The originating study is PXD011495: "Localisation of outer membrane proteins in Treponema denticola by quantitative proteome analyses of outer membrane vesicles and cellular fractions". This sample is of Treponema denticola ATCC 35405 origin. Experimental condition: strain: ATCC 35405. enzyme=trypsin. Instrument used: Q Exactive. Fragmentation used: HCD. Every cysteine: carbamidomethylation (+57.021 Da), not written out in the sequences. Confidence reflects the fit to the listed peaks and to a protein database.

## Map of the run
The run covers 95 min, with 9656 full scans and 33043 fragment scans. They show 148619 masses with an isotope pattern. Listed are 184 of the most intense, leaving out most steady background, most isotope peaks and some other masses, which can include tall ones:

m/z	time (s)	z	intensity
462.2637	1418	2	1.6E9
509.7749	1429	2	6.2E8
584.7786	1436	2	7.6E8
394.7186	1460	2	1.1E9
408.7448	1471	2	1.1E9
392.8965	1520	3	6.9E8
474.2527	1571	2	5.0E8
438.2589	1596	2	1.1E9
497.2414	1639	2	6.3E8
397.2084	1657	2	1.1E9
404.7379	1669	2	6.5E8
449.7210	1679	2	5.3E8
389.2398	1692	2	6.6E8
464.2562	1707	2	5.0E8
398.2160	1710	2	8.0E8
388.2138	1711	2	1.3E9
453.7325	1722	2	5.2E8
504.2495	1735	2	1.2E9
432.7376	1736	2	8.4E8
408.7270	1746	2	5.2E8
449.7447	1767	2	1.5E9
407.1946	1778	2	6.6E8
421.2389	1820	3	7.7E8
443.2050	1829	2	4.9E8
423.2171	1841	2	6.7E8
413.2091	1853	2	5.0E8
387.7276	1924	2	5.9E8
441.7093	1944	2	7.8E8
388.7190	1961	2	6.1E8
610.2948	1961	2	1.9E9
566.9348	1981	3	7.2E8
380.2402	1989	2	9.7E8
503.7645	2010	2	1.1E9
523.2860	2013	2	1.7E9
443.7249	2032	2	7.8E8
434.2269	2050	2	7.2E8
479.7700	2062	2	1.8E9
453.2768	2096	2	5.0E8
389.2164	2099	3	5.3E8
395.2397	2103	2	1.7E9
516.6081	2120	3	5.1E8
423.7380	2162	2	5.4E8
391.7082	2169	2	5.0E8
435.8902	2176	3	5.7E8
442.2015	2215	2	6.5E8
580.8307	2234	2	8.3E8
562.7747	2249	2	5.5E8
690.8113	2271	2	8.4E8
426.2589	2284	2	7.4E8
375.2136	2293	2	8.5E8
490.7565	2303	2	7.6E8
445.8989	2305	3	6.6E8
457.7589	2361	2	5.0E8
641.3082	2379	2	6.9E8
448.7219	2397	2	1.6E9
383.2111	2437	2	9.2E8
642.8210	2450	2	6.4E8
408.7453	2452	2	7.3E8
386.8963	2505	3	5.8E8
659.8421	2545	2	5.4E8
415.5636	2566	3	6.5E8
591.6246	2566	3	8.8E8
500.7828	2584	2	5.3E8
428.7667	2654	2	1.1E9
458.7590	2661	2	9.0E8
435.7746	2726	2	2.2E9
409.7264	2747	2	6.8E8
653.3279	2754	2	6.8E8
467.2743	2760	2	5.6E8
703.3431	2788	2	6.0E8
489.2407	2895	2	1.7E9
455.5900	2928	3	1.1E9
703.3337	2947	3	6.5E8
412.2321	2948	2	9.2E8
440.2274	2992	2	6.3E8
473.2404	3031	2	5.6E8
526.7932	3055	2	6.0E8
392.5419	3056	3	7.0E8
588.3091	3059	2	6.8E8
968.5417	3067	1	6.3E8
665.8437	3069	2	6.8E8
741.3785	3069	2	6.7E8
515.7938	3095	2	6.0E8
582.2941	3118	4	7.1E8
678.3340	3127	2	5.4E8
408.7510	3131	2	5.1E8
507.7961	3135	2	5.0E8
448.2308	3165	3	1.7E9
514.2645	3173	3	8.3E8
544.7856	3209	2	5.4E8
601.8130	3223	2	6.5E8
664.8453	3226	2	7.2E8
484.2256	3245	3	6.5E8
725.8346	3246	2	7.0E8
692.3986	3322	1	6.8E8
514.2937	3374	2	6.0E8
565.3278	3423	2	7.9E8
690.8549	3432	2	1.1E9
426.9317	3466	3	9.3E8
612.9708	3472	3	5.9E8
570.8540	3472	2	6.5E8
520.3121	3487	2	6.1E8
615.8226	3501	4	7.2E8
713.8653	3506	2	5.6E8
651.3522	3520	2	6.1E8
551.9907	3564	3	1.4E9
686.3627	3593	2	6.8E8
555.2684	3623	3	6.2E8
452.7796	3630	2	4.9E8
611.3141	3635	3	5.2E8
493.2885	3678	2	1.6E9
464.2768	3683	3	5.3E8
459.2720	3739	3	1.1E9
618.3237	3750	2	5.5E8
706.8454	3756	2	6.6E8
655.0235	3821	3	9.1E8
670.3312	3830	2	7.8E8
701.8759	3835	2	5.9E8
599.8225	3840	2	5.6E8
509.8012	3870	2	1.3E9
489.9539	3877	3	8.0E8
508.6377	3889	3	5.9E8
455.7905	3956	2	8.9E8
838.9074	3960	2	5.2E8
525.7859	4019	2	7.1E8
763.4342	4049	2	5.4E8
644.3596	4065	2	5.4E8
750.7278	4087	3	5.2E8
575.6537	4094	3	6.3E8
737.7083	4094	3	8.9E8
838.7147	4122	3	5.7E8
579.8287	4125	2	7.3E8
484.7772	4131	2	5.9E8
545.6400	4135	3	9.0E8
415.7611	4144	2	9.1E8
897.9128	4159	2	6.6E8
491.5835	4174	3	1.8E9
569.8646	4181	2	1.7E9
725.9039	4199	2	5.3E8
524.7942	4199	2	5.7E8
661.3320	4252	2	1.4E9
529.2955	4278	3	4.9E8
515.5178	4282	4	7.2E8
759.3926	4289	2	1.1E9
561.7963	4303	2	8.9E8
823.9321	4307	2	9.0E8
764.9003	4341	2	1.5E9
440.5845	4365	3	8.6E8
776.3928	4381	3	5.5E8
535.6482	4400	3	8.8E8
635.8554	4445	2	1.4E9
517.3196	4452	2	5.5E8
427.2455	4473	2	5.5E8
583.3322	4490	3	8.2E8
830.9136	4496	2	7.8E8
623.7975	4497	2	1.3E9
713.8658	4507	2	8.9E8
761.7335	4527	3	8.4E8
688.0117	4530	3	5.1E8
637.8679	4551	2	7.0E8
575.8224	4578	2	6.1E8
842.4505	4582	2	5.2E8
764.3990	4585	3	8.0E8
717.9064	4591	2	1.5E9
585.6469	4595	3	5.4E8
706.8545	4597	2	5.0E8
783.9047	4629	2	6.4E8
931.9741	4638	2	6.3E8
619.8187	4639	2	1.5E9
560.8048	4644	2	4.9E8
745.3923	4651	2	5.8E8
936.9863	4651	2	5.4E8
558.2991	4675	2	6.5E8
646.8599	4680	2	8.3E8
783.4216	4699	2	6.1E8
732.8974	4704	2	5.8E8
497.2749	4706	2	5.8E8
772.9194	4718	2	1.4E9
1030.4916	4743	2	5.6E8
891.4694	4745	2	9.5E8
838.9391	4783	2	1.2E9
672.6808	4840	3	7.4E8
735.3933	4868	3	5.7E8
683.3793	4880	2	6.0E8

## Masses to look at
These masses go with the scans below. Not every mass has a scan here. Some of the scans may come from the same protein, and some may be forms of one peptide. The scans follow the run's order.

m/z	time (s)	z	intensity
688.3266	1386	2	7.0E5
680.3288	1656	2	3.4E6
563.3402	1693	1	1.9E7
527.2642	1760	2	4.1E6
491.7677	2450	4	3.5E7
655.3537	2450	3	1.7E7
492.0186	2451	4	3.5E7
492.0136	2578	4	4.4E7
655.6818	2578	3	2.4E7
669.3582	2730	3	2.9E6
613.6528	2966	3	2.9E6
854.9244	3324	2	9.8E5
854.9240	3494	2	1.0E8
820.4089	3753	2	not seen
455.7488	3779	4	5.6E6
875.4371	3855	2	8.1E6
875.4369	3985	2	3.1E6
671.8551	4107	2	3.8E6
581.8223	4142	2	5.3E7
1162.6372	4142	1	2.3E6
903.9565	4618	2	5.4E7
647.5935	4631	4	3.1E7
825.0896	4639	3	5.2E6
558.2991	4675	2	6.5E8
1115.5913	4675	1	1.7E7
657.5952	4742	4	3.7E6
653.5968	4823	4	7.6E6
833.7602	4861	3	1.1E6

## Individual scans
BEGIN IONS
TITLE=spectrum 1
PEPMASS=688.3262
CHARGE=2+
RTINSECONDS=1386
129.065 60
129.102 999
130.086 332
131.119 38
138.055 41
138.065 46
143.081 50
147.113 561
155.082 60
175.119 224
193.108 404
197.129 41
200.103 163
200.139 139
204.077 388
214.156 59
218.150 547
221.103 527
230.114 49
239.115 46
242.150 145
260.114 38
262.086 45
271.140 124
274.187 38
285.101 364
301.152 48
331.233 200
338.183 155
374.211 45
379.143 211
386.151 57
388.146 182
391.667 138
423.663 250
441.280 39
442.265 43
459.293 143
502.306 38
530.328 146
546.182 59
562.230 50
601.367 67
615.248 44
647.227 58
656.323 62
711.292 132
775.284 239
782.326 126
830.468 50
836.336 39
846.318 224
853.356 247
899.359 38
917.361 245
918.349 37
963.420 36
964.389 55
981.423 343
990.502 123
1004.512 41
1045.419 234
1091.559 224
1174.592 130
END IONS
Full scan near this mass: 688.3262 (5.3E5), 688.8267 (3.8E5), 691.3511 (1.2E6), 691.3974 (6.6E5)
Assignment: HM(+15.99)TCTQAAQIAK, near certain
Fragment matches:
- y1-H2O, 129.102
- y1-NH3, 130.086
- internal AA, 143.081
- y1, 147.113
- internal QA, 200.103
- y2-H2O, 200.139
- internal QI-CO, 214.156
- y2, 218.150
- b2-CH4SO, 221.103
- internal TQ, 230.114
- internal QI, 242.150
- internal TC, 262.086
- internal QAA, 271.140
- b2, 285.101
- internal TQA, 301.152
- y3, 331.233
- b6-H2O++, 379.143
- b3, 386.151
- b6++, 388.146
- b7++, 423.663
- y4-H2O, 441.280
- y4-NH3, 442.265
- y4, 459.293
- y5, 530.328
- b4, 546.182
- y6, 601.367
- b5, 647.227
- parent-CH4SO++, 656.323
- b6-CH4SO, 711.292
- b6, 775.284
- b7-CH4SO, 782.326
- y8, 830.468
- b7, 846.318
- b8-CH4SO, 853.356
- b8-H2O, 899.359
- b8, 917.361
- b9-CH4SO, 981.423
- y9, 990.502
- b9, 1045.419
- y10, 1091.559
- y11-CH4SO, 1174.592

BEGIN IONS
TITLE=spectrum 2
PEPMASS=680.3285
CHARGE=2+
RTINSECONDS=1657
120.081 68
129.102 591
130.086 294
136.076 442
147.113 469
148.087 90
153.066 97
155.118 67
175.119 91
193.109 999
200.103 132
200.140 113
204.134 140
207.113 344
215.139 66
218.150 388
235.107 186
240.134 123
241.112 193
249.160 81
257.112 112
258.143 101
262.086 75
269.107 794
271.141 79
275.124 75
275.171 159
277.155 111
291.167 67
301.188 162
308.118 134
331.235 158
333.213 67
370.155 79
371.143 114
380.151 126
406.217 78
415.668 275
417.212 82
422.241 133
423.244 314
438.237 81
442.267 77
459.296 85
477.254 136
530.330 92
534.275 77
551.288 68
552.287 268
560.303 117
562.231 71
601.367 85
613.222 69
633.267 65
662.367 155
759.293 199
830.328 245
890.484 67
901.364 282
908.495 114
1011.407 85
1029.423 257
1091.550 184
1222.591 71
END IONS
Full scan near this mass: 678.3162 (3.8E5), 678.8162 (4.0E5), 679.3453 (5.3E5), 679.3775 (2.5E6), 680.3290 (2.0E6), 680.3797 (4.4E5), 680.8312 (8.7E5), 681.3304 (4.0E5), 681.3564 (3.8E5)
Against scan 1, this peptide measures about 16.00 Da lighter. The peaks in common include that scan's y1, y2, y3, y4, y5, y6 and y10. Shifted by that mass, divided by the ion's charge: scan 1's b2 to 269.107, b3 to 370.155, b6 to 759.293, b6++ to 380.151, b7 to 830.328.
Assignment: HMTCTQAAQIAK, near certain
Fragment matches:
- y1-H2O, 129.102
- y1-NH3, 130.086
- y1, 147.113
- internal QA, 200.103
- y2-H2O, 200.140
- y2, 218.150
- a2, 241.112
- internal TC, 262.086
- b2, 269.107
- internal QAA, 271.141
- y6++, 301.188
- y3, 331.235
- b3, 370.155
- b6-H2O++, 371.143
- b6++, 380.151
- b7++, 415.668
- y4-NH3, 442.267
- y4, 459.296
- y5, 530.330
- y6, 601.367
- b5-H2O, 613.222
- b6, 759.293
- b7, 830.328
- b8, 901.364
- b9-H2O, 1011.407
- b9, 1029.423
- y10, 1091.550
- y11, 1222.591

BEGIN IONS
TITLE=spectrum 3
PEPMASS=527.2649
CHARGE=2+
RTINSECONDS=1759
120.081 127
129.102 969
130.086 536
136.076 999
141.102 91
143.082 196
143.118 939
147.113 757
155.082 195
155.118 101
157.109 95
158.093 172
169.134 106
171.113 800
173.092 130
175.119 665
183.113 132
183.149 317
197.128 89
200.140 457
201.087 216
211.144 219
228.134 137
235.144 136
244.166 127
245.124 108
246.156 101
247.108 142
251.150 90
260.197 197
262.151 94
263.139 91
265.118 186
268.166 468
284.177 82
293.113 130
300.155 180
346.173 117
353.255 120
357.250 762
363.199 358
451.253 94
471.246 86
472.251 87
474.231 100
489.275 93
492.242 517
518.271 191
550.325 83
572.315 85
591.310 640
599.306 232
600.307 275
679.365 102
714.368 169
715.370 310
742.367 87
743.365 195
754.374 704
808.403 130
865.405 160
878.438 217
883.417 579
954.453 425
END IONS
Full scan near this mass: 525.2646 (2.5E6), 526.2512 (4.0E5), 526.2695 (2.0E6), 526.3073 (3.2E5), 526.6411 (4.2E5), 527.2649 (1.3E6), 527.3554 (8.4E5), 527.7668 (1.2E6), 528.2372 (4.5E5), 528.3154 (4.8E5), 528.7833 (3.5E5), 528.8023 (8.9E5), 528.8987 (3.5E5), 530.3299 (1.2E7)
Assignment: VAEYVETSR, near certain
Fragment matches:
- immonium Y, 136.076
- a2, 143.118
- y1-H2O, 157.109
- y1-NH3, 158.093
- b2, 171.113
- internal AE-CO, 173.092
- y1, 175.119
- internal AE, 201.087
- internal YV-CO, 235.144
- y2-NH3, 245.124
- y2, 262.151
- internal YV, 263.139
- internal EY-CO, 265.118
- internal EY, 293.113
- b3, 300.155
- y3-NH3, 346.173
- y3, 363.199
- y4-H2O, 474.231
- y4, 492.242
- y5, 591.310
- y6, 754.374
- y7-H2O, 865.405
- y7, 883.417
- y8, 954.453

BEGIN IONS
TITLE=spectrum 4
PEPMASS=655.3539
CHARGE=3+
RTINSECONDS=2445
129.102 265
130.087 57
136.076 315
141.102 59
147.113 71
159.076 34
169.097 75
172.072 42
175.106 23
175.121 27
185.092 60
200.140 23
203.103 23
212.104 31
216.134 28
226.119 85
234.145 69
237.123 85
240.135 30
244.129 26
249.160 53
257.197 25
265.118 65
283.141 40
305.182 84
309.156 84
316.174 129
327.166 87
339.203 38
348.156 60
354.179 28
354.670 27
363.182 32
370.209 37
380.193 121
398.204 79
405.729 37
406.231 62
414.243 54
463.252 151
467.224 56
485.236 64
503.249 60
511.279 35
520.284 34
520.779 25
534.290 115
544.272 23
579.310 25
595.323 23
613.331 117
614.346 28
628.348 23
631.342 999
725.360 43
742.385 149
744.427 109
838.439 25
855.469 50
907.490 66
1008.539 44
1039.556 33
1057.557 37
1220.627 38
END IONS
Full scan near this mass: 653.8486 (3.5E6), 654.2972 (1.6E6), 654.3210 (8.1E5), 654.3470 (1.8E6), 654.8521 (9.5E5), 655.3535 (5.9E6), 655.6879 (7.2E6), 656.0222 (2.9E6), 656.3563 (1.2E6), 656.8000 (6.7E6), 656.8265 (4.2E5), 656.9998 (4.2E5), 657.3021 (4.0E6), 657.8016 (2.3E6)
Assignment: KKEANGNITTYIPAGTASK, near certain
Fragment matches:
- b2++, 129.102
- y1-NH3, 130.087
- immonium Y, 136.076
- internal PA-CO, 141.102
- y1, 147.113
- internal GT, 159.076
- internal PA, 169.097
- internal NG, 172.072
- internal TT-CO, 175.106
- internal TT-H2O, 185.092
- internal TT, 203.103
- y2-H2O, 216.134
- internal PAG, 226.119
- y2, 234.145
- internal TY-CO, 237.123
- b2, 257.197
- internal TY, 265.118
- y3, 305.182
- y7++, 316.174
- internal PAGT, 327.166
- internal IPAG, 339.203
- b7-NH3++, 363.182
- internal PAGTA, 398.204
- y4, 406.231
- y5, 463.252
- internal PAGTAS, 485.236
- b10-H2O++, 520.284
- y6, 534.290
- y7-H2O, 613.331
- b6, 628.348
- y7, 631.342
- b7-NH3, 725.360
- b7, 742.385
- y8, 744.427
- b8-NH3, 838.439
- b8, 855.469
- y9, 907.490
- y10, 1008.539
- b10-H2O, 1039.556
- b10, 1057.557
- b11, 1220.627

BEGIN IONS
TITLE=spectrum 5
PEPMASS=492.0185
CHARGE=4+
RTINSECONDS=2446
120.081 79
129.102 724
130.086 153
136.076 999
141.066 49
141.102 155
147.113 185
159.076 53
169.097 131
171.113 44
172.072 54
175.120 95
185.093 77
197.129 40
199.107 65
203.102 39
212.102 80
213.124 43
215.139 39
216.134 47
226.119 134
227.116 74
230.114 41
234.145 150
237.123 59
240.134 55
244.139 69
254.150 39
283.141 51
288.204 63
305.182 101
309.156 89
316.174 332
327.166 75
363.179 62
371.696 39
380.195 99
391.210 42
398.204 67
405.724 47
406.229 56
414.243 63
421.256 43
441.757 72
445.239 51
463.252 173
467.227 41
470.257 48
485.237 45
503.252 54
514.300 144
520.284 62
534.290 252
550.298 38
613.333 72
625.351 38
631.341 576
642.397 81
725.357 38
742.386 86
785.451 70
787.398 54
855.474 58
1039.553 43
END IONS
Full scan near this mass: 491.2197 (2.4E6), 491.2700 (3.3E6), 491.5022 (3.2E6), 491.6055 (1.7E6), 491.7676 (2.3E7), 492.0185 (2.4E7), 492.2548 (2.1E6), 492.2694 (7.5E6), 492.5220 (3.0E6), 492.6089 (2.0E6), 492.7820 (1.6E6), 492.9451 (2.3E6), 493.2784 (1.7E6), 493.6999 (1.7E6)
Assignment: KKEANGNITTYIPAGTASK as its M+1 isotope, near certain
Fragment matches:
- b2++, 129.102
- y1-NH3, 130.086
- immonium Y, 136.076
- internal GT-H2O, 141.066
- internal PA-CO, 141.102
- y1, 147.113
- internal GT, 159.076
- internal PA, 169.097
- internal NG, 172.072
- internal TT-H2O, 185.093
- internal IT-H2O, 197.129
- internal TT, 203.102
- internal AGT-H2O, 212.102
- internal IT, 215.139
- y2-H2O, 216.134
- internal PAG, 226.119
- internal AGT, 230.114
- y2, 234.145
- y3, 305.182
- y7++, 316.174
- internal PAGT, 327.166
- b7-NH3++, 363.179
- b7++, 371.696
- internal PAGTA, 398.204
- y4, 406.229
- b12+++, 445.239
- y5, 463.252
- internal PAGTAS, 485.237
- b15+++, 520.284
- y6, 534.290
- y7-H2O, 613.333
- y7, 631.341
- b7-NH3, 725.357
- b7, 742.386
- b8, 855.474
- b10-H2O, 1039.553

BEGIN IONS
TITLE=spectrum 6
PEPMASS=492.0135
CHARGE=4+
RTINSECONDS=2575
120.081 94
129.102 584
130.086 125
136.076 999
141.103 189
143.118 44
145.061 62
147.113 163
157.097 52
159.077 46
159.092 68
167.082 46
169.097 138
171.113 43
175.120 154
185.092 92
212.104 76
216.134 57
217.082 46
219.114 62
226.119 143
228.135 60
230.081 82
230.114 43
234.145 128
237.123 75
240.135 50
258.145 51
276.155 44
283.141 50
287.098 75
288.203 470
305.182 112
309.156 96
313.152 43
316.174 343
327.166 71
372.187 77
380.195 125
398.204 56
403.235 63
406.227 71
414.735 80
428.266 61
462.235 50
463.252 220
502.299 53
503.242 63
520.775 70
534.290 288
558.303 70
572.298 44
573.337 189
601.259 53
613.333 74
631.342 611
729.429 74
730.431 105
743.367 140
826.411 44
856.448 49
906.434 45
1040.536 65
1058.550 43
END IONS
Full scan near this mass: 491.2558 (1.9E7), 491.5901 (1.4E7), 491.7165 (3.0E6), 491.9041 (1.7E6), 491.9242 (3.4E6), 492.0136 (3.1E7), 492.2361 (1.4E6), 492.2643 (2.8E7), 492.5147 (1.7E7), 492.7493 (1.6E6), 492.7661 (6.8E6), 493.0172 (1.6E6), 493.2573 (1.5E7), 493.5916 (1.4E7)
Compared with scan 4, the neutral mass is about 0.99 Da heavier. Recurring here: scan 4's y1, y2, y3, y4, y5, y6, y7 and y7++. Moved by the same mass: scan 4's b7 to 743.367, b8 to 856.448, b10 to 1058.550.
Assignment: KKEAN(+0.98)GNITTYIPAGTASK, likely / KKEANGN(+0.98)ITTYIPAGTASK, long shot
Fragment matches (first sequence):
- b2++, 129.102
- y1-NH3, 130.086
- immonium Y, 136.076
- internal PA-CO, 141.103
- y1, 147.113
- internal GT, 159.077
- internal PA, 169.097
- internal AGT-H2O, 212.104
- y2-H2O, 216.134
- internal PAG, 226.119
- internal NI, 228.135
- internal AGT, 230.114
- y2, 234.145
- internal KE-H2O, 240.135
- internal KE, 258.145
- internal N(+0.98)GN, 287.098
- y3, 305.182
- y7++, 316.174
- internal PAGT, 327.166
- b7++, 372.187
- internal PAGTA, 398.204
- y4, 406.227
- y5, 463.252
- b10-H2O++, 520.775
- y6, 534.290
- b5, 572.298
- y7-H2O, 613.333
- y7, 631.342
- b7, 743.367
- b8, 856.448
- b10-H2O, 1040.536
- b10, 1058.550

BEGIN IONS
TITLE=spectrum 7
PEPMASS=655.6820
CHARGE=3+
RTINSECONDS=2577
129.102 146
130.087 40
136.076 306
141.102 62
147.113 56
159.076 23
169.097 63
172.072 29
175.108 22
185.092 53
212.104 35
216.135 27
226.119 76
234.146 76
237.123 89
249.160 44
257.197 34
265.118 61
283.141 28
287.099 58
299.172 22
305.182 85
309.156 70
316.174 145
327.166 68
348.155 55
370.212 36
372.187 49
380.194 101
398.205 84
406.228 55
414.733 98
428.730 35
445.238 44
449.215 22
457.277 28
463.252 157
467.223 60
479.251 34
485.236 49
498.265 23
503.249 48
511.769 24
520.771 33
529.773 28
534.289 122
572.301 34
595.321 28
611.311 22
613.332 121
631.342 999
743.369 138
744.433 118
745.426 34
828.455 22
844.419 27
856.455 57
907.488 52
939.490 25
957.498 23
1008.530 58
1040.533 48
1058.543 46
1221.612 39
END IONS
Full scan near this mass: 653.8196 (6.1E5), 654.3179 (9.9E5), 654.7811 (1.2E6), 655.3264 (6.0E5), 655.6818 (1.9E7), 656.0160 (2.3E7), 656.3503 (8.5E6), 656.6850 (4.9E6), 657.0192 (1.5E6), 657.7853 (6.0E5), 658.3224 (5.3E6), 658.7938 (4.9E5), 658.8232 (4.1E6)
Compared with scan 4, the neutral mass is about 0.98 Da heavier. Recurring here: that scan's y4, y5, y6, y7, y7++, y8, y9 and y10. Moved by the same mass: that scan's b7 to 743.369, b8 to 856.455, b10 to 1058.543, b11 to 1221.612.
Assignment: KKEAN(+0.98)GNITTYIPAGTASK, very likely / KKEANGN(+0.98)ITTYIPAGTASK, long shot
Fragment matches (first sequence):
- b2++, 129.102
- y1-NH3, 130.087
- immonium Y, 136.076
- internal PA-CO, 141.102
- y1, 147.113
- internal GT, 159.076
- internal PA, 169.097
- internal GN, 172.072
- y2-H2O, 216.135
- internal PAG, 226.119
- y2, 234.146
- internal TY-CO, 237.123
- b2, 257.197
- internal TY, 265.118
- internal N(+0.98)GN, 287.099
- y3, 305.182
- y7++, 316.174
- internal PAGT, 327.166
- b7++, 372.187
- internal PAGTA, 398.205
- y4, 406.228
- b8++, 428.730
- y5-H2O, 445.238
- b4, 457.277
- y5, 463.252
- b9++, 479.251
- internal PAGTAS, 485.236
- b10-H2O++, 520.771
- b10++, 529.773
- y6, 534.289
- b5, 572.301
- b11++, 611.311
- y7-H2O, 613.332
- y7, 631.342
- b7, 743.369
- y8, 744.433
- a8, 828.455
- b8, 856.455
- y9, 907.488
- b9-H2O, 939.490
- b9, 957.498
- y10, 1008.530
- b10-H2O, 1040.533
- b10, 1058.543
- b11, 1221.612

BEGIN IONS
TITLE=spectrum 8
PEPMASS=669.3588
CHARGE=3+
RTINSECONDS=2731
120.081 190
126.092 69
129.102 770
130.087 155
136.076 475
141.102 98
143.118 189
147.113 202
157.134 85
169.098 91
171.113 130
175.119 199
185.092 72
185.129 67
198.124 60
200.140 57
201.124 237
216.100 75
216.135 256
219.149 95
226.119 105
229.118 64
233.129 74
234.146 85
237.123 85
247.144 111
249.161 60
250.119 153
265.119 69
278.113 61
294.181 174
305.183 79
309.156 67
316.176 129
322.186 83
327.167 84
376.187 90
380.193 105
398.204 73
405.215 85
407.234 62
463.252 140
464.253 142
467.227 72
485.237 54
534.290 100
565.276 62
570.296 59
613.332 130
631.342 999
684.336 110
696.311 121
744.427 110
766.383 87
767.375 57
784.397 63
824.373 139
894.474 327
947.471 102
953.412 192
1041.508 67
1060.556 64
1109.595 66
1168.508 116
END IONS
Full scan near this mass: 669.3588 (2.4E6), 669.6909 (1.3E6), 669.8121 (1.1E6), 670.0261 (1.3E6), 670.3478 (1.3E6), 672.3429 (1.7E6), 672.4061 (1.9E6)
Against scan 4, this peptide measures about 42.01 Da heavier. The peaks in common include scan 4's y1, y2, y3, y5, y6, y7, y7++ and y8. Moved by the same mass: scan 4's b7 to 784.397.
Assignment: (+42.01)-KKEANGNITTYIPAGTASK, very likely
Fragment matches:
- y1-H2O, 129.102
- y1-NH3, 130.087
- immonium Y, 136.076
- b2-H2O++, 141.102
- a1, 143.118
- y1, 147.113
- internal PA, 169.098
- b1, 171.113
- y2-H2O, 216.135
- internal PAG, 226.119
- y2, 234.146
- internal TY-CO, 237.123
- internal TY, 265.119
- y3, 305.183
- y7++, 316.176
- b6-NH3++, 327.167
- internal PAGTA, 398.204
- y5, 463.252
- internal PAGTAS, 485.237
- y6, 534.290
- b5, 613.332
- y7, 631.342
- y8, 744.427
- b7-H2O, 766.383
- b7-NH3, 767.375
- b7, 784.397
- y11, 1109.595

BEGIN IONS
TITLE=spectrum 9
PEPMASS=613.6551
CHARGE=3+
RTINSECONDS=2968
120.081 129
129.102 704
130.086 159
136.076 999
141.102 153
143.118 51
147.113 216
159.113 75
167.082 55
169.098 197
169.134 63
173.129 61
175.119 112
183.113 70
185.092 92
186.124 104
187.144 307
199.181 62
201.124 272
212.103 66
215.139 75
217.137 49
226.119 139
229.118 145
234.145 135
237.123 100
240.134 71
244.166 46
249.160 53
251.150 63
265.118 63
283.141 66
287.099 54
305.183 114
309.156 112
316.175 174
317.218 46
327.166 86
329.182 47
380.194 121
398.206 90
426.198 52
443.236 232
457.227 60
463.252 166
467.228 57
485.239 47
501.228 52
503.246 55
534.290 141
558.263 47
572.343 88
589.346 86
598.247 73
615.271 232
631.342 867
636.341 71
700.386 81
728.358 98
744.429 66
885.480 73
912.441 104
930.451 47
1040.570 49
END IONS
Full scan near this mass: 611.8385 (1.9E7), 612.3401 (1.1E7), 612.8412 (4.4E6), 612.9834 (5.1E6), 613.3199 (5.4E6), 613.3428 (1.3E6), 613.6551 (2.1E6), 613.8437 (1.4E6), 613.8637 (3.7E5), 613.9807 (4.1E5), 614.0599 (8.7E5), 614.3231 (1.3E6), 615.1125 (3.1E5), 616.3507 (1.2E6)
Assignment: KEAN(+0.98)GNITTYIPAGTASK as its M+2 isotope, likely / KEANGN(+0.98)ITTYIPAGTASK as its M+2 isotope, long shot
Fragment matches (first sequence):
- y1-H2O, 129.102
- y1-NH3, 130.086
- immonium Y, 136.076
- internal PA-CO, 141.102
- y1, 147.113
- internal PA, 169.098
- internal IT-CO, 187.144
- internal IT, 215.139
- internal PAG, 226.119
- y2, 234.145
- internal TY-CO, 237.123
- b2-H2O, 240.134
- internal TY, 265.118
- internal N(+0.98)GN, 287.099
- y3, 305.183
- y7++, 316.175
- internal PAGT, 327.166
- b3, 329.182
- internal PAGTA, 398.206
- b4-H2O, 426.198
- y5, 463.252
- internal PAGTAS, 485.239
- b5, 501.228
- y6, 534.290
- b6-NH3, 598.247
- b6, 615.271
- y7, 631.342
- b7, 728.358
- y8, 744.429
- b9-H2O, 912.441
- b9, 930.451

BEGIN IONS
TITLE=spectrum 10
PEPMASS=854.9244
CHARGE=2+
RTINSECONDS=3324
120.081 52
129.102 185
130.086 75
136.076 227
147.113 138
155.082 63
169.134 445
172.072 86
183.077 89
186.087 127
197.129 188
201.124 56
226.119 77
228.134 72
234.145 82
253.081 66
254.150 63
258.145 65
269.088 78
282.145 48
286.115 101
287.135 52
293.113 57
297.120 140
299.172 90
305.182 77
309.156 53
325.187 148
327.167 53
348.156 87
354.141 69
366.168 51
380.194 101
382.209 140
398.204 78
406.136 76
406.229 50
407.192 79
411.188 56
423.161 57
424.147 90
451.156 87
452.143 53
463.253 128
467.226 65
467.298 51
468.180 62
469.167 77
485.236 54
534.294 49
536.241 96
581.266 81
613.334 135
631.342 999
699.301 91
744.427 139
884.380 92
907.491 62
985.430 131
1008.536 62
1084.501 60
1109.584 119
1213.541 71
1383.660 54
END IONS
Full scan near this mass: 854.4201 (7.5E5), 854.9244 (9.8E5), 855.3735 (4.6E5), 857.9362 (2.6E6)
Relative to scan 7, the neutral mass is about 256.19 Da lighter. Shared peaks include scan 7's y3, y4, y5, y6, y7, y8, y9 and y10.
Assignment: EANGN(+0.98)ITTYIPAGTASK, likely / EANGNITTYIPAGTASK as its M+1 isotope, long shot
Fragment matches (first sequence):
- y1-H2O, 129.102
- y1-NH3, 130.086
- immonium Y, 136.076
- y1, 147.113
- internal NG, 172.072
- b2-H2O, 183.077
- internal AN, 186.087
- internal PAG, 226.119
- y2, 234.145
- a3, 287.135
- b3-H2O, 297.120
- y3, 305.182
- internal PAGT, 327.167
- internal TTY-H2O, 348.156
- b4-H2O, 354.141
- internal TTY, 366.168
- internal PAGTA, 398.204
- y4, 406.229
- y5, 463.253
- b5-H2O, 469.167
- internal PAGTAS, 485.236
- y6, 534.294
- y7-H2O, 613.334
- y7, 631.342
- y8, 744.427
- y9, 907.491
- y10, 1008.536
- y11, 1109.584

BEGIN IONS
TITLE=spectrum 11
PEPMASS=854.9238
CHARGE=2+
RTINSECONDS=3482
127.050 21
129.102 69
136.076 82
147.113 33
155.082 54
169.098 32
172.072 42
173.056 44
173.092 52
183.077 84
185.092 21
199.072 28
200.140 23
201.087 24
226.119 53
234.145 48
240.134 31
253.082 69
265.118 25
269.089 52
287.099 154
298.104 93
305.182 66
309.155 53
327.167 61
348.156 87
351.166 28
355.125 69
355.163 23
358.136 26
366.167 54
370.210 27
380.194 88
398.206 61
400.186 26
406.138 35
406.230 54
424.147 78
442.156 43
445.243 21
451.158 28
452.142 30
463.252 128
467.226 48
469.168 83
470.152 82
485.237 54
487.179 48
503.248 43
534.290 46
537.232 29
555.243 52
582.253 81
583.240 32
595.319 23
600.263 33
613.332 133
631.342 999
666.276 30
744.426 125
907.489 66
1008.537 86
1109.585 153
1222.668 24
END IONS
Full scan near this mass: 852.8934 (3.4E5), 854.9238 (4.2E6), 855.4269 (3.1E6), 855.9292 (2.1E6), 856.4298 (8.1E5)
Compared with scan 7, this peptide measures about 256.19 Da lighter. The peaks in common include that scan's y3, y4, y5, y6, y7, y8, y9 and y10. Moved by the same mass: that scan's b4 to 201.087 (b2 here), b7 to 487.179 (b5 here), b8 to 600.263 (b6 here).
Assignment: EAN(+0.98)GNITTYIPAGTASK, near certain
Fragment matches:
- y1-H2O, 129.102
- immonium Y, 136.076
- y1, 147.113
- internal PA, 169.098
- internal GN, 172.072
- internal N(+0.98)G, 173.056
- a2, 173.092
- b2-H2O, 183.077
- b2, 201.087
- internal PAG, 226.119
- y2, 234.145
- internal TY, 265.118
- internal N(+0.98)GN, 287.099
- b3-H2O, 298.104
- y3, 305.182
- internal PAGT, 327.167
- internal TTY-H2O, 348.156
- b4-H2O, 355.125
- internal AN(+0.98)GN, 358.136
- internal TTY, 366.167
- internal PAGTA, 398.206
- internal N(+0.98)GNI, 400.186
- y4, 406.230
- y5-H2O, 445.243
- y5, 463.252
- b5-H2O, 469.168
- b5-NH3, 470.152
- internal PAGTAS, 485.237
- b5, 487.179
- y6, 534.290
- b6-H2O, 582.253
- b6-NH3, 583.240
- b6, 600.263
- y7-H2O, 613.332
- y7, 631.342
- y8, 744.426
- y9, 907.489
- y10, 1008.537
- y11, 1109.585
- y12, 1222.668

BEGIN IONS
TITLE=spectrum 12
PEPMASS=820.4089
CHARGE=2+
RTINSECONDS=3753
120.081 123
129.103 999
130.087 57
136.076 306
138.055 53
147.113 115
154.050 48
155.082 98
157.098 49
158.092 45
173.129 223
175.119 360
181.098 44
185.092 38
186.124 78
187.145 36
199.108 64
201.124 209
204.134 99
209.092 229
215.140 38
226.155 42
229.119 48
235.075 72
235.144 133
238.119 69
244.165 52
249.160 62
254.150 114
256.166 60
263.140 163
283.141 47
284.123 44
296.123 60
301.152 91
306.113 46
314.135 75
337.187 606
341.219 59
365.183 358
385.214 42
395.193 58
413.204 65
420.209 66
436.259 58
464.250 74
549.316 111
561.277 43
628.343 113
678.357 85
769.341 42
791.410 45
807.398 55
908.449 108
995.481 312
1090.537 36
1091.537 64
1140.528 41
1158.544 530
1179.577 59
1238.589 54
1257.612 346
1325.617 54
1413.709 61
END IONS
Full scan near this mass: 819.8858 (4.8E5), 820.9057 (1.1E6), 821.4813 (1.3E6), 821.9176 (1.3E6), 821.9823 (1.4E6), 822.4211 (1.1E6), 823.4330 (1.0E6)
Assignment: EPGVVYSTEEFQVR, very likely
Fragment matches:
- immonium F, 120.081
- internal GV-CO, 129.103
- immonium Y, 136.076
- internal PG, 155.082
- internal GV, 157.098
- y1-NH3, 158.092
- y1, 175.119
- a2, 199.108
- b2-H2O, 209.092
- internal VY-CO, 235.144
- internal PGV, 254.150
- internal GVV, 256.166
- internal VY, 263.140
- b3, 284.123
- b4-H2O, 365.183
- b5-H2O, 464.250
- y4, 549.316
- y5, 678.357
- y6, 807.398
- y7, 908.449
- y8, 995.481
- y9-H2O, 1140.528
- y9, 1158.544
- y10, 1257.612
- y12, 1413.709

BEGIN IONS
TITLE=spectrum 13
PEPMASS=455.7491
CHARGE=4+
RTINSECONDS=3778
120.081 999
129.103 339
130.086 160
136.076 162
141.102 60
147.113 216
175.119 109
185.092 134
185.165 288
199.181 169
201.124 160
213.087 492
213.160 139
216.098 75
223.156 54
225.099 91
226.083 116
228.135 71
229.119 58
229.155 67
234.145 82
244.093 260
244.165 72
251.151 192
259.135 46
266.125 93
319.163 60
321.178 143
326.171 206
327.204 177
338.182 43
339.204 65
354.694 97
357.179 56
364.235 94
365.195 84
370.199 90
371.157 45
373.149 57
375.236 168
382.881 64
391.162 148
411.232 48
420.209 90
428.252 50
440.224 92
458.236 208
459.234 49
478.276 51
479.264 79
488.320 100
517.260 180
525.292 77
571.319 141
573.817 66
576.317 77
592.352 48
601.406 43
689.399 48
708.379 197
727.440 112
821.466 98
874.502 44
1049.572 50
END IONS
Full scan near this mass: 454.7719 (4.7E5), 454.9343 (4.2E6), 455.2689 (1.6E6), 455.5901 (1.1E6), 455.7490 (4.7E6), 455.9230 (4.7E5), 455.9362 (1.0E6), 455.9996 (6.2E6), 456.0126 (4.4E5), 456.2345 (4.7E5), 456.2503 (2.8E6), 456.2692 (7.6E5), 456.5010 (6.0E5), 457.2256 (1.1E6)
Assignment: VINEFAPDIIHLHSSK, near certain
Fragment matches:
- immonium F, 120.081
- y1-H2O, 129.103
- y1-NH3, 130.086
- y1, 147.113
- internal PD-CO, 185.092
- a2, 185.165
- internal DI-CO, 201.124
- internal PD, 213.087
- b2, 213.160
- internal NE-CO, 216.098
- internal IH-CO, 223.156
- internal HS, 225.099
- internal NE-H2O, 226.083
- internal IN, 228.135
- internal DI, 229.119
- y2, 234.145
- internal NE, 244.093
- internal IH, 251.151
- y3, 321.178
- internal PDI, 326.171
- b3, 327.204
- internal LHS, 338.182
- y6++, 354.694
- internal INE, 357.179
- internal IIH, 364.235
- internal NEF-H2O, 373.149
- y10+++, 382.881
- internal NEF, 391.162
- y7++, 411.232
- y4-H2O, 440.224
- y4, 458.236
- internal DIIH, 479.264
- y9++, 525.292
- y5, 571.319
- y10++, 573.817
- internal PDIIH, 576.317
- internal PDIIHL, 689.399
- y6, 708.379
- y7, 821.466
- y9, 1049.572

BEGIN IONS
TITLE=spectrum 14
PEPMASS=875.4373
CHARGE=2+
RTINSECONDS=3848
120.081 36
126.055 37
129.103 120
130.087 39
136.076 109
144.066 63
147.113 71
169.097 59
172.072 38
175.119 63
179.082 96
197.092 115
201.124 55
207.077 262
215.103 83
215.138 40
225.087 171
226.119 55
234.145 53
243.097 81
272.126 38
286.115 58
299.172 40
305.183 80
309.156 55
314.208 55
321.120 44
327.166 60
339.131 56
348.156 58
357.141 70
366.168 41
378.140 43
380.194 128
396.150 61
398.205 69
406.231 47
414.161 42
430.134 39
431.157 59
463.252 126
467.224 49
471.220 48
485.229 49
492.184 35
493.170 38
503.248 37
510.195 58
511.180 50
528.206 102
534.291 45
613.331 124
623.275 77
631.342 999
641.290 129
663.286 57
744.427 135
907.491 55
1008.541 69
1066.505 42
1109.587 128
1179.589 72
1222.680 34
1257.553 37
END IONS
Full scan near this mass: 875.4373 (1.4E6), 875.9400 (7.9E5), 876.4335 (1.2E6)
Relative to scan 8, the neutral mass is about 256.19 Da lighter. The peaks in common include scan 8's y1, y2, y3, y5, y6, y7, y8 and y11. Shifted by that mass: scan 8's b5 to 357.141 (b3 here), b7 to 528.206 (b5 here).
Assignment: (+42.01)-EANGNITTYIPAGTASK, likely
Fragment matches:
- y1-H2O, 129.103
- y1-NH3, 130.087
- immonium Y, 136.076
- a1, 144.066
- y1, 147.113
- internal PA, 169.097
- internal NG, 172.072
- a2, 215.103
- internal IT, 215.138
- b2-H2O, 225.087
- internal PAG, 226.119
- y2, 234.145
- b2, 243.097
- internal NGN, 286.115
- y3, 305.183
- internal PAGT, 327.166
- b3-H2O, 339.131
- internal TTY-H2O, 348.156
- b3, 357.141
- internal TTY, 366.168
- b4-H2O, 396.150
- internal PAGTA, 398.205
- y4, 406.231
- b4, 414.161
- y5, 463.252
- b5-H2O, 510.195
- b5-NH3, 511.180
- b5, 528.206
- y6, 534.291
- y7-H2O, 613.331
- b6-H2O, 623.275
- y7, 631.342
- b6, 641.290
- y8, 744.427
- y9, 907.491
- y10, 1008.541
- y11, 1109.587
- y12, 1222.680

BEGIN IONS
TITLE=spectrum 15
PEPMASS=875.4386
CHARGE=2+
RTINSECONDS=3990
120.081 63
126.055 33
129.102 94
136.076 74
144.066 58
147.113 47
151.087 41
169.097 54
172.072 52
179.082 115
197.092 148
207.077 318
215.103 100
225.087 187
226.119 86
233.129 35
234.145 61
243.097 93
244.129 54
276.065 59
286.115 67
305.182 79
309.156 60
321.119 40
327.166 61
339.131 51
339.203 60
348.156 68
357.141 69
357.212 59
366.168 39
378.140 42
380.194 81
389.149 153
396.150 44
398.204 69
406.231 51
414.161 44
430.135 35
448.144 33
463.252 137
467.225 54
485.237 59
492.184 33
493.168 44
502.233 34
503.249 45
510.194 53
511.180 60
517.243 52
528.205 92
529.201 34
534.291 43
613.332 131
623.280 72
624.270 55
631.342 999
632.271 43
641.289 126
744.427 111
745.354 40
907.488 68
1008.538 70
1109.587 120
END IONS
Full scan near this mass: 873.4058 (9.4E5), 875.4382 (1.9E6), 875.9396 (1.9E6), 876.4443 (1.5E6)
Against scan 8, this peptide measures about 256.19 Da lighter. Shared peaks include that scan's y1, y2, y3, y5, y6, y7, y8 and y11. Moved by the same mass: that scan's b5 to 357.141 (b3 here), b7 to 528.205 (b5 here).
Assignment: (+42.01)-EANGNITTYIPAGTASK, toss-up
Fragment matches:
- y1-H2O, 129.102
- immonium Y, 136.076
- a1, 144.066
- y1, 147.113
- internal PA, 169.097
- internal NG, 172.072
- a2, 215.103
- b2-H2O, 225.087
- internal PAG, 226.119
- y2, 234.145
- b2, 243.097
- internal NGN, 286.115
- y3, 305.182
- internal PAGT, 327.166
- b3-H2O, 339.131
- internal IPAG, 339.203
- internal TTY-H2O, 348.156
- b3, 357.141
- internal TTY, 366.168
- b4-H2O, 396.150
- internal PAGTA, 398.204
- y4, 406.231
- b4, 414.161
- y5, 463.252
- internal PAGTAS, 485.237
- b5-H2O, 510.194
- b5-NH3, 511.180
- b5, 528.205
- y6, 534.291
- y7-H2O, 613.332
- b6-H2O, 623.280
- b6-NH3, 624.270
- y7, 631.342
- b6, 641.289
- y8, 744.427
- y9, 907.488
- y10, 1008.538
- y11, 1109.587

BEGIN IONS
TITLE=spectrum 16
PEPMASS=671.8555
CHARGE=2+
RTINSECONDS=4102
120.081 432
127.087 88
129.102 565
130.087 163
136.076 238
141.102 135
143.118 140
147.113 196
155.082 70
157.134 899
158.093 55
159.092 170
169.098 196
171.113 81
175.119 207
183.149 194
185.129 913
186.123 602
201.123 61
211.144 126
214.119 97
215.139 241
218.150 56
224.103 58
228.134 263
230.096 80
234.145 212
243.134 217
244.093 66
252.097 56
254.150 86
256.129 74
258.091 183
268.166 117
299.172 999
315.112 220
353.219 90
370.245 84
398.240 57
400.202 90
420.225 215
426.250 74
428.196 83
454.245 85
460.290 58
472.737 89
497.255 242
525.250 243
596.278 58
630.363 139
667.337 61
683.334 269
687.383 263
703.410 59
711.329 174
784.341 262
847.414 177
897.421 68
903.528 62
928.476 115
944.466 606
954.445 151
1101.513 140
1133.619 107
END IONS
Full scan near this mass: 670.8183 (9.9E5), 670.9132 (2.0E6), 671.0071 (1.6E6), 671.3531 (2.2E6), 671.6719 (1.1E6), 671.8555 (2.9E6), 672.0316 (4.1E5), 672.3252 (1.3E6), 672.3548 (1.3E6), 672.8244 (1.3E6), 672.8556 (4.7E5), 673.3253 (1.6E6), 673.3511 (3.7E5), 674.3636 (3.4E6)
Assignment: ALNVPCGPLWSK as its M+1 isotope, near certain
Fragment matches:
- internal GP-CO, 127.087
- y1-H2O, 129.102
- y1-NH3, 130.087
- y1, 147.113
- internal GP, 155.082
- a2, 157.134
- immonium W, 159.092
- internal PL-CO, 183.149
- b2, 185.129
- internal NV-CO, 186.123
- internal PL, 211.144
- internal NV, 214.119
- internal LN, 228.134
- internal PC-CO, 230.096
- y2, 234.145
- internal PC, 258.091
- internal GPL, 268.166
- b3, 299.172
- internal PCG, 315.112
- a4, 370.245
- b4, 398.240
- y3, 420.225
- internal CGPL, 428.196
- internal GPLW, 454.245
- y8++, 472.737
- internal PCGPL, 525.250
- y5, 630.363
- y6, 687.383
- internal PCGPLW, 711.329
- y7, 847.414
- y8, 944.466

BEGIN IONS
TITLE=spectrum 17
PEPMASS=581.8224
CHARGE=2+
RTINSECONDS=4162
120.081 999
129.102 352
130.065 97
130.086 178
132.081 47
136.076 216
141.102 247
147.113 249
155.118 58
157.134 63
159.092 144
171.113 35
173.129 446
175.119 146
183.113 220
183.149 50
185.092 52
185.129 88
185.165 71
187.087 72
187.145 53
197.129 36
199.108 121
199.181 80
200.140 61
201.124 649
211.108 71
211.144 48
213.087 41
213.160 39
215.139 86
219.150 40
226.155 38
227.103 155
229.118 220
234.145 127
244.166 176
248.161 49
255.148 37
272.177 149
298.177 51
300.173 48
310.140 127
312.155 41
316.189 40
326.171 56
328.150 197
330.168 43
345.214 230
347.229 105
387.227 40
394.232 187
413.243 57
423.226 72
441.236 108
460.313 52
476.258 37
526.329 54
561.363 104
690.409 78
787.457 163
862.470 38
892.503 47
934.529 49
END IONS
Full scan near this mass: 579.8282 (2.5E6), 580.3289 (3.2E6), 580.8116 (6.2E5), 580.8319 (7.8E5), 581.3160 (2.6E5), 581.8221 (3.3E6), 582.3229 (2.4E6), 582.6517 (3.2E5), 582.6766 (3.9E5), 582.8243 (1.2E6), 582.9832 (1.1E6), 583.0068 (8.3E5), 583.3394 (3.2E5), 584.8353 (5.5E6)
Assignment: EVFPETILSK, near certain
Fragment matches:
- immonium F, 120.081
- y1-H2O, 129.102
- y1-NH3, 130.086
- y1, 147.113
- internal TI-CO, 187.145
- internal TI-H2O, 197.129
- internal PE-CO, 199.108
- a2, 201.124
- b2-H2O, 211.108
- internal TI, 215.139
- internal PE, 227.103
- b2, 229.118
- y2, 234.145
- y5-H2O++, 272.177
- internal PET-H2O, 310.140
- internal PET, 328.150
- y3, 347.229
- y7++, 394.232
- internal PETI, 441.236
- y4, 460.313
- y5, 561.363
- y6, 690.409
- y7, 787.457
- y8, 934.529

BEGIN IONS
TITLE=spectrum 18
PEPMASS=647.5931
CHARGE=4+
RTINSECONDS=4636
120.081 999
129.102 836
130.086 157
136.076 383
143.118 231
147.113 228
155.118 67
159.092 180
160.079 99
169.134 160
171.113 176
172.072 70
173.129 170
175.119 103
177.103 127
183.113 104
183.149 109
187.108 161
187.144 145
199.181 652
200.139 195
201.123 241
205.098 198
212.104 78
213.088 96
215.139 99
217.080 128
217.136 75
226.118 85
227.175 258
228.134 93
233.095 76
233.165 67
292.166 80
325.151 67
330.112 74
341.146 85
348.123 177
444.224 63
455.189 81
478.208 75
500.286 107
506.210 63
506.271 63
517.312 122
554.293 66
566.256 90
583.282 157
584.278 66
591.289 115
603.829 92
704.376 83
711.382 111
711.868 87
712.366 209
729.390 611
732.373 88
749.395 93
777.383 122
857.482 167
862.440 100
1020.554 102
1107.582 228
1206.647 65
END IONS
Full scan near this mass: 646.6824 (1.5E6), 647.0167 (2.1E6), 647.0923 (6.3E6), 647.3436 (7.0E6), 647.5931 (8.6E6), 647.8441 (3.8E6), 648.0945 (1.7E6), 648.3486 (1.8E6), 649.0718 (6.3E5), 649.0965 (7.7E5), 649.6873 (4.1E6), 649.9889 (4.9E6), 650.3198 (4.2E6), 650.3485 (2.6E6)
Assignment: LLFGFGNIGIMTDVSYKPDQNKK as its M+2 isotope, near certain
Fragment matches:
- immonium F, 120.081
- y1-H2O, 129.102
- y1-NH3, 130.086
- immonium Y, 136.076
- internal IG-CO, 143.118
- y1, 147.113
- internal IG, 171.113
- internal GN, 172.072
- internal FG-CO, 177.103
- internal VS, 187.108
- a2, 199.181
- internal NI-CO, 200.139
- internal FG, 205.098
- internal PD, 213.088
- internal TD, 217.080
- b2, 227.175
- internal NI, 228.134
- internal MT, 233.095
- internal YK, 292.166
- internal MTD-H2O, 330.112
- internal PDQ, 341.146
- internal MTD, 348.123
- internal PDQN, 455.189
- y4-NH3, 500.286
- y4, 517.312
- y9++, 554.293
- internal PDQNK, 583.282
- y10++, 603.829
- y6-H2O, 711.382
- y12++, 711.868
- y6-NH3, 712.366
- y6, 729.390
- b7-NH3, 732.373
- b7, 749.395
- y13++, 777.383
- y7, 857.482
- y15++, 862.440
- y8, 1020.554
- y9, 1107.582
- y10, 1206.647

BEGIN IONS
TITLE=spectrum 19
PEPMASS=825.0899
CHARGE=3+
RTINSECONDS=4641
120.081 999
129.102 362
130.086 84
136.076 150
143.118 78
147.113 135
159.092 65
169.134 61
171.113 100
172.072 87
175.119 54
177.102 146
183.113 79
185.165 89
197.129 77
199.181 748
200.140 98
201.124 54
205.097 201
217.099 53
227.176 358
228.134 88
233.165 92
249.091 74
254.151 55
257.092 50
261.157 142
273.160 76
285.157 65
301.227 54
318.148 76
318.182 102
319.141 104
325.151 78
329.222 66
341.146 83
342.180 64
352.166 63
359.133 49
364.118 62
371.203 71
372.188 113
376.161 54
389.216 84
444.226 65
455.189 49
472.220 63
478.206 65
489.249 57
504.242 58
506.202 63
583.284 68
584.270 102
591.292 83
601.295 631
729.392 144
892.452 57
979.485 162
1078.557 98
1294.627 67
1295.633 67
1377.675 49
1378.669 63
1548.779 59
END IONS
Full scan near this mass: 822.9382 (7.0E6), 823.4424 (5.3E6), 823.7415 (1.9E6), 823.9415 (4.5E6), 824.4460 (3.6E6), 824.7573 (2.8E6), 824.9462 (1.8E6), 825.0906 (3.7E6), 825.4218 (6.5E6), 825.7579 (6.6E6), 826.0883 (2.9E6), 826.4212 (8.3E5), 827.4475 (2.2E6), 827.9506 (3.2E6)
Assignment: LLFGFGNIGIM(+15.99)TDVSYKPDQNK, near certain
Fragment matches:
- immonium F, 120.081
- y1-H2O, 129.102
- y1-NH3, 130.086
- immonium Y, 136.076
- internal IG-CO, 143.118
- y1, 147.113
- internal IG, 171.113
- internal GN, 172.072
- internal FG-CO, 177.102
- a2, 199.181
- internal NI-CO, 200.140
- internal FG, 205.097
- b2, 227.176
- internal NI, 228.134
- internal M(+15.99)T, 249.091
- y2, 261.157
- internal GNI, 285.157
- internal GIM(+15.99), 318.148
- internal LFG, 318.182
- internal FGN, 319.141
- internal PDQ, 341.146
- internal GNIG, 342.180
- internal FGF, 352.166
- internal M(+15.99)TD, 364.118
- y3-H2O, 371.203
- y3-NH3, 372.188
- internal GFGN, 376.161
- y3, 389.216
- internal PDQN, 455.189
- y4, 504.242
- y5-H2O, 583.284
- y5-NH3, 584.270
- y5, 601.295
- y6, 729.392
- y7, 892.452
- y8, 979.485
- y9, 1078.557
- y11, 1294.627
- y11 iso1, 1295.633
- b13-H2O, 1377.675
- b13-NH3, 1378.669

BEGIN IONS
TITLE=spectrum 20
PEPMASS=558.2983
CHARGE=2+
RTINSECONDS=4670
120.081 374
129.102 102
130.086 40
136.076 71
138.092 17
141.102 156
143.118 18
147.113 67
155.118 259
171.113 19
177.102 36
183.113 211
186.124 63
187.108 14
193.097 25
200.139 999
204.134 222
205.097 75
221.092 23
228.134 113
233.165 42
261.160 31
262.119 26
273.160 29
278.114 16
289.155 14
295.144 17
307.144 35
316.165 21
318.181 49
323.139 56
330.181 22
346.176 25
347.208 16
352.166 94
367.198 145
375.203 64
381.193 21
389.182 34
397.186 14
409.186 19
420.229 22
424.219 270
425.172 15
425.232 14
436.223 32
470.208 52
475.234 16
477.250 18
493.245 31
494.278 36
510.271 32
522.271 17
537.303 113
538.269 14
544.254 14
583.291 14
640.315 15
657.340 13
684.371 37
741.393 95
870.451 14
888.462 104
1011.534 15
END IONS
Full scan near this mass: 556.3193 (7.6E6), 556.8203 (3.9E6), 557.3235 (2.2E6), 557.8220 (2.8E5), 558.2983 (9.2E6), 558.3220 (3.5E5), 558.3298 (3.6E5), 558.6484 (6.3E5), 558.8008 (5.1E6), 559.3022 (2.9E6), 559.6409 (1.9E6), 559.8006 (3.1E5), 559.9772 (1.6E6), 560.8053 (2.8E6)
Assignment: NIFGFLGYGK, near certain
Fragment matches:
- immonium F, 120.081
- y1-H2O, 129.102
- y1-NH3, 130.086
- immonium Y, 136.076
- internal LG-CO, 143.118
- y1, 147.113
- internal LG, 171.113
- internal FG-CO, 177.102
- y2-H2O, 186.124
- y2-NH3, 187.108
- internal GY-CO, 193.097
- a2, 200.139
- y2, 204.134
- internal FG, 205.097
- internal GY, 221.092
- b2, 228.134
- internal IF-CO, 233.165
- internal IF, 261.160
- internal GYG, 278.114
- internal IFG, 318.181
- a3, 347.208
- internal FGF, 352.166
- y3, 367.198
- b3, 375.203
- y4, 424.219
- y8-NH3++, 436.223
- y5, 537.303
- y6, 684.371
- y7, 741.393
- y8, 888.462

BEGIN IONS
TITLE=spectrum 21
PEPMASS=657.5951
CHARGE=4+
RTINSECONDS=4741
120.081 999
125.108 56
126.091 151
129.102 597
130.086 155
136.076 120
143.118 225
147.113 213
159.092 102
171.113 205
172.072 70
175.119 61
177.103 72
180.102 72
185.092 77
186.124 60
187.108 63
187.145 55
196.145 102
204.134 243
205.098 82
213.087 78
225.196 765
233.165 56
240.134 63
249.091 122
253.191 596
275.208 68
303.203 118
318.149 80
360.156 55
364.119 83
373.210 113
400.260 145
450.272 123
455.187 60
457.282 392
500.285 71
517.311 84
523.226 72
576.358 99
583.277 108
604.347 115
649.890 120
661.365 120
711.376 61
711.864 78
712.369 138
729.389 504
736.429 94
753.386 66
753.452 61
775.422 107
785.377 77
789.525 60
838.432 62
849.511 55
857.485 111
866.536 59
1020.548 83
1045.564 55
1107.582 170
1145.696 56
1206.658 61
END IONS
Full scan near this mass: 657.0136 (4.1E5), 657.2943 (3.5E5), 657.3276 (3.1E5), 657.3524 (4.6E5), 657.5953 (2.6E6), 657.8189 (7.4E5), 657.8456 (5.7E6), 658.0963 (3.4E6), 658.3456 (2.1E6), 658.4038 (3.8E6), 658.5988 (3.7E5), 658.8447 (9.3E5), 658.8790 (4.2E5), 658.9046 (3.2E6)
Assignment: (+26.02)-LLFGFGNIGIM(+15.99)TDVSYKPDQNKK, very likely
Fragment matches:
- immonium F, 120.081
- y1-H2O, 129.102
- y1-NH3, 130.086
- immonium Y, 136.076
- internal IG-CO, 143.118
- y1, 147.113
- internal IG, 171.113
- internal GN, 172.072
- internal FG-CO, 177.103
- internal PD-CO, 185.092
- internal VS, 187.108
- internal FG, 205.098
- internal PD, 213.087
- a2, 225.196
- internal M(+15.99)T, 249.091
- b2, 253.191
- y2, 275.208
- internal GIM(+15.99), 318.149
- internal M(+15.99)TD, 364.119
- b3, 400.260
- internal PDQN, 455.187
- b4, 457.282
- y4-NH3, 500.285
- y4, 517.311
- a5, 576.358
- b5, 604.347
- b6, 661.365
- y6-H2O, 711.376
- y12++, 711.864
- y6-NH3, 712.369
- y6, 729.389
- y13-CH4SO++, 753.386
- b7, 775.422
- y13++, 785.377
- y7, 857.485
- y8, 1020.548
- y9, 1107.582
- y10, 1206.658

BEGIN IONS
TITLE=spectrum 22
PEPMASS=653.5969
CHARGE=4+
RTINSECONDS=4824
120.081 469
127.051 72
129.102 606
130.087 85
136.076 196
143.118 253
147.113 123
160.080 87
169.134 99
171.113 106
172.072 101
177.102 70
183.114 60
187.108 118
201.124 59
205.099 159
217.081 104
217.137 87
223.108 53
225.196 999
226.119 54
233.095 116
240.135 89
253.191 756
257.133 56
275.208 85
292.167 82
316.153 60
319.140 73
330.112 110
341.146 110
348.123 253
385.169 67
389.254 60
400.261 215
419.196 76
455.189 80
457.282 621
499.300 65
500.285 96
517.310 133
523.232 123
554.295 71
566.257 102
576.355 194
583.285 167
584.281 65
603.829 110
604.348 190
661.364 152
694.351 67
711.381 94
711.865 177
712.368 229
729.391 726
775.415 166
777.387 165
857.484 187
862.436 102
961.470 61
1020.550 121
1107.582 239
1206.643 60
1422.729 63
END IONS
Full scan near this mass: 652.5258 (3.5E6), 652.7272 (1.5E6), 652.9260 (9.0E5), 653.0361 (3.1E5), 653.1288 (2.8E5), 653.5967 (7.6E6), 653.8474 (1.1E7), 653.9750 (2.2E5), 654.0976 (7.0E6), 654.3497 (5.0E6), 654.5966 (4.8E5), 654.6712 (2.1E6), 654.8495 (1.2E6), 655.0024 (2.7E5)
Compared with scan 21, this peptide measures about 15.99 Da lighter. Recurring here: scan 21's y2, y4, y6, y7, y8, y9, y10 and y12++. Shifted by that mass, divided by the ion's charge: that scan's y13++ to 777.387.
Assignment: (+26.02)-LLFGFGNIGIMTDVSYKPDQNKK, very likely
Fragment matches:
- immonium F, 120.081
- y1-H2O, 129.102
- y1-NH3, 130.087
- immonium Y, 136.076
- internal IG-CO, 143.118
- y1, 147.113
- internal IG, 171.113
- internal GN, 172.072
- internal FG-CO, 177.102
- internal VS, 187.108
- internal FG, 205.099
- internal TD, 217.081
- a2, 225.196
- internal MT, 233.095
- b2, 253.191
- y2, 275.208
- internal YK, 292.167
- internal TDV, 316.153
- internal FGN, 319.140
- internal MTD-H2O, 330.112
- internal PDQ, 341.146
- internal MTD, 348.123
- y3, 389.254
- b3, 400.261
- internal PDQN, 455.189
- b4, 457.282
- y4-H2O, 499.300
- y4-NH3, 500.285
- y4, 517.310
- y9++, 554.295
- a5, 576.355
- internal PDQNK, 583.285
- y10++, 603.829
- b5, 604.348
- y6-H2O, 711.381
- y12++, 711.865
- y6-NH3, 712.368
- y6, 729.391
- b7, 775.415
- y13++, 777.387
- y7, 857.484
- y15++, 862.436
- y8, 1020.550
- y9, 1107.582
- y10, 1206.643
- y12, 1422.729

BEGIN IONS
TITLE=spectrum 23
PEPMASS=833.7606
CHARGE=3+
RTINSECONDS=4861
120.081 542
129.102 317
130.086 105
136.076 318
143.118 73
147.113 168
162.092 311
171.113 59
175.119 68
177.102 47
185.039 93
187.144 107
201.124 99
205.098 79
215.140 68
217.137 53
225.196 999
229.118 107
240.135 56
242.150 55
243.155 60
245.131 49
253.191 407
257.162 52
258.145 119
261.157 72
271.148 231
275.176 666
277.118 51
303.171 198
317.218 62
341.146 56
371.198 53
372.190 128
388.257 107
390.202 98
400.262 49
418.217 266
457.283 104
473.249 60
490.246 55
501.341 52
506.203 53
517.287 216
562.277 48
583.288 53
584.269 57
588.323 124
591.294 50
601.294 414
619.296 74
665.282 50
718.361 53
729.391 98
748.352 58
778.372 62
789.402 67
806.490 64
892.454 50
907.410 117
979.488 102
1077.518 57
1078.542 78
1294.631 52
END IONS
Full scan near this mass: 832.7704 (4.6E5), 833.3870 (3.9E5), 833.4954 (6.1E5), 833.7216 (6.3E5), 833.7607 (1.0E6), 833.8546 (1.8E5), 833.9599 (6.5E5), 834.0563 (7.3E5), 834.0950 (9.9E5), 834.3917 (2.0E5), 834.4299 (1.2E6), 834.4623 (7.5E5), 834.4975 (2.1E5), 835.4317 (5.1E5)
Relative to scan 19, the neutral mass is about 26.01 Da heavier. Shared peaks include that scan's y1, y2, y5, y6, y7, y8 and y11. Shifted by that mass: scan 19's b2 to 253.191.
Assignment: (+26.02)-LLFGFGNIGIM(+15.99)TDVSYKPDQNK, very likely
Fragment matches:
- immonium F, 120.081
- y1-H2O, 129.102
- y1-NH3, 130.086
- immonium Y, 136.076
- internal IG-CO, 143.118
- y1, 147.113
- internal IG, 171.113
- internal FG-CO, 177.102
- internal FG, 205.098
- a2, 225.196
- b2, 253.191
- y2, 261.157
- internal PDQ, 341.146
- y3-NH3, 372.190
- b3, 400.262
- b4, 457.283
- y8++, 490.246
- y5-H2O, 583.288
- y5-NH3, 584.269
- y5, 601.294
- y6, 729.391
- y7, 892.454
- y8, 979.488
- y11, 1294.631

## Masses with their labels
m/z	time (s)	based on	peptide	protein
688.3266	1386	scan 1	HM(+15.99)TCTQAAQIAK	rnz
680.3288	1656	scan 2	HMTCTQAAQIAK	rnz
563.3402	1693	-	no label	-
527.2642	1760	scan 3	VAEYVETSR	rnz
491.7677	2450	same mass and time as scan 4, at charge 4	KKEANGNITTYIPAGTASK	Outer membrane protein beta-barrel domain-containing protein (Q73JV3)
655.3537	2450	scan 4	KKEANGNITTYIPAGTASK	Outer membrane protein beta-barrel domain-containing protein (Q73JV3)
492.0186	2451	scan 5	KKEANGNITTYIPAGTASK as its M+1 isotope	Outer membrane protein beta-barrel domain-containing protein (Q73JV3)
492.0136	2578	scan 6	KKEAN(+0.98)GNITTYIPAGTASK (site uncertain)	Outer membrane protein beta-barrel domain-containing protein (Q73JV3)
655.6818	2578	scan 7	KKEAN(+0.98)GNITTYIPAGTASK (site uncertain)	Outer membrane protein beta-barrel domain-containing protein (Q73JV3)
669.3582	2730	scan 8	(+42.01)-KKEANGNITTYIPAGTASK	Outer membrane protein beta-barrel domain-containing protein (Q73JV3)
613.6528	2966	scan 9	KEAN(+0.98)GNITTYIPAGTASK as its M+2 isotope (uncertain)	Outer membrane protein beta-barrel domain-containing protein (Q73JV3)
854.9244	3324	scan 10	EANGN(+0.98)ITTYIPAGTASK (uncertain)	Outer membrane protein beta-barrel domain-containing protein (Q73JV3)
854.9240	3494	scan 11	EAN(+0.98)GNITTYIPAGTASK	Outer membrane protein beta-barrel domain-containing protein (Q73JV3)
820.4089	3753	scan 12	EPGVVYSTEEFQVR	rnz
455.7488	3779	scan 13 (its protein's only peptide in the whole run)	VINEFAPDIIHLHSSK	Glycosyl transferase, group 1 family protein (Q73MR9) (rests on one peptide)
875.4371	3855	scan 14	(+42.01)-EANGNITTYIPAGTASK (uncertain)	Outer membrane protein beta-barrel domain-containing protein (Q73JV3), if the peptide is right
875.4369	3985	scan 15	(+42.01)-EANGNITTYIPAGTASK (uncertain)	Outer membrane protein beta-barrel domain-containing protein (Q73JV3), if the peptide is right
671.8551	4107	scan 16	ALNVPCGPLWSK as its M+1 isotope	rnz
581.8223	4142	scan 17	EVFPETILSK	rnz
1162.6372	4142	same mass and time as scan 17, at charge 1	EVFPETILSK	rnz
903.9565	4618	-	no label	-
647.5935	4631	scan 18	LLFGFGNIGIMTDVSYKPDQNKK as its M+2 isotope	Outer membrane protein beta-barrel domain-containing protein (Q73JV3)
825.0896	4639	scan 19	LLFGFGNIGIM(+15.99)TDVSYKPDQNK	Outer membrane protein beta-barrel domain-containing protein (Q73JV3)
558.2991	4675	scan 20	NIFGFLGYGK	Outer membrane protein beta-barrel domain-containing protein (Q73JV3)
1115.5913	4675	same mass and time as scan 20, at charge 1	NIFGFLGYGK	Outer membrane protein beta-barrel domain-containing protein (Q73JV3)
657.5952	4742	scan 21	(+26.02)-LLFGFGNIGIM(+15.99)TDVSYKPDQNKK	Outer membrane protein beta-barrel domain-containing protein (Q73JV3)
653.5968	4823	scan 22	(+26.02)-LLFGFGNIGIMTDVSYKPDQNKK	Outer membrane protein beta-barrel domain-containing protein (Q73JV3)
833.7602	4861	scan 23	(+26.02)-LLFGFGNIGIM(+15.99)TDVSYKPDQNK	Outer membrane protein beta-barrel domain-containing protein (Q73JV3)

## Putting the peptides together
- Scans 1, 2, 3, 12, 16 and 17: 5 peptides of Ribonuclease Z (rnz, Q73LB4). These scans cover residues 95-103, 121-134, 165-176, 247-258 and 288-297 of its 308 residues.
- Scans 4, 5, 6, 7, 8, 9, 10, 11, 18, 19, 20, 21, 22 and 23: 6 peptides of Outer membrane protein beta-barrel domain-containing protein (TDE_2508, Q73JV3). These scans cover residues 55-64, 97-115 and 120-142 of its 455 residues. Scans 14 and 15 may belong here too.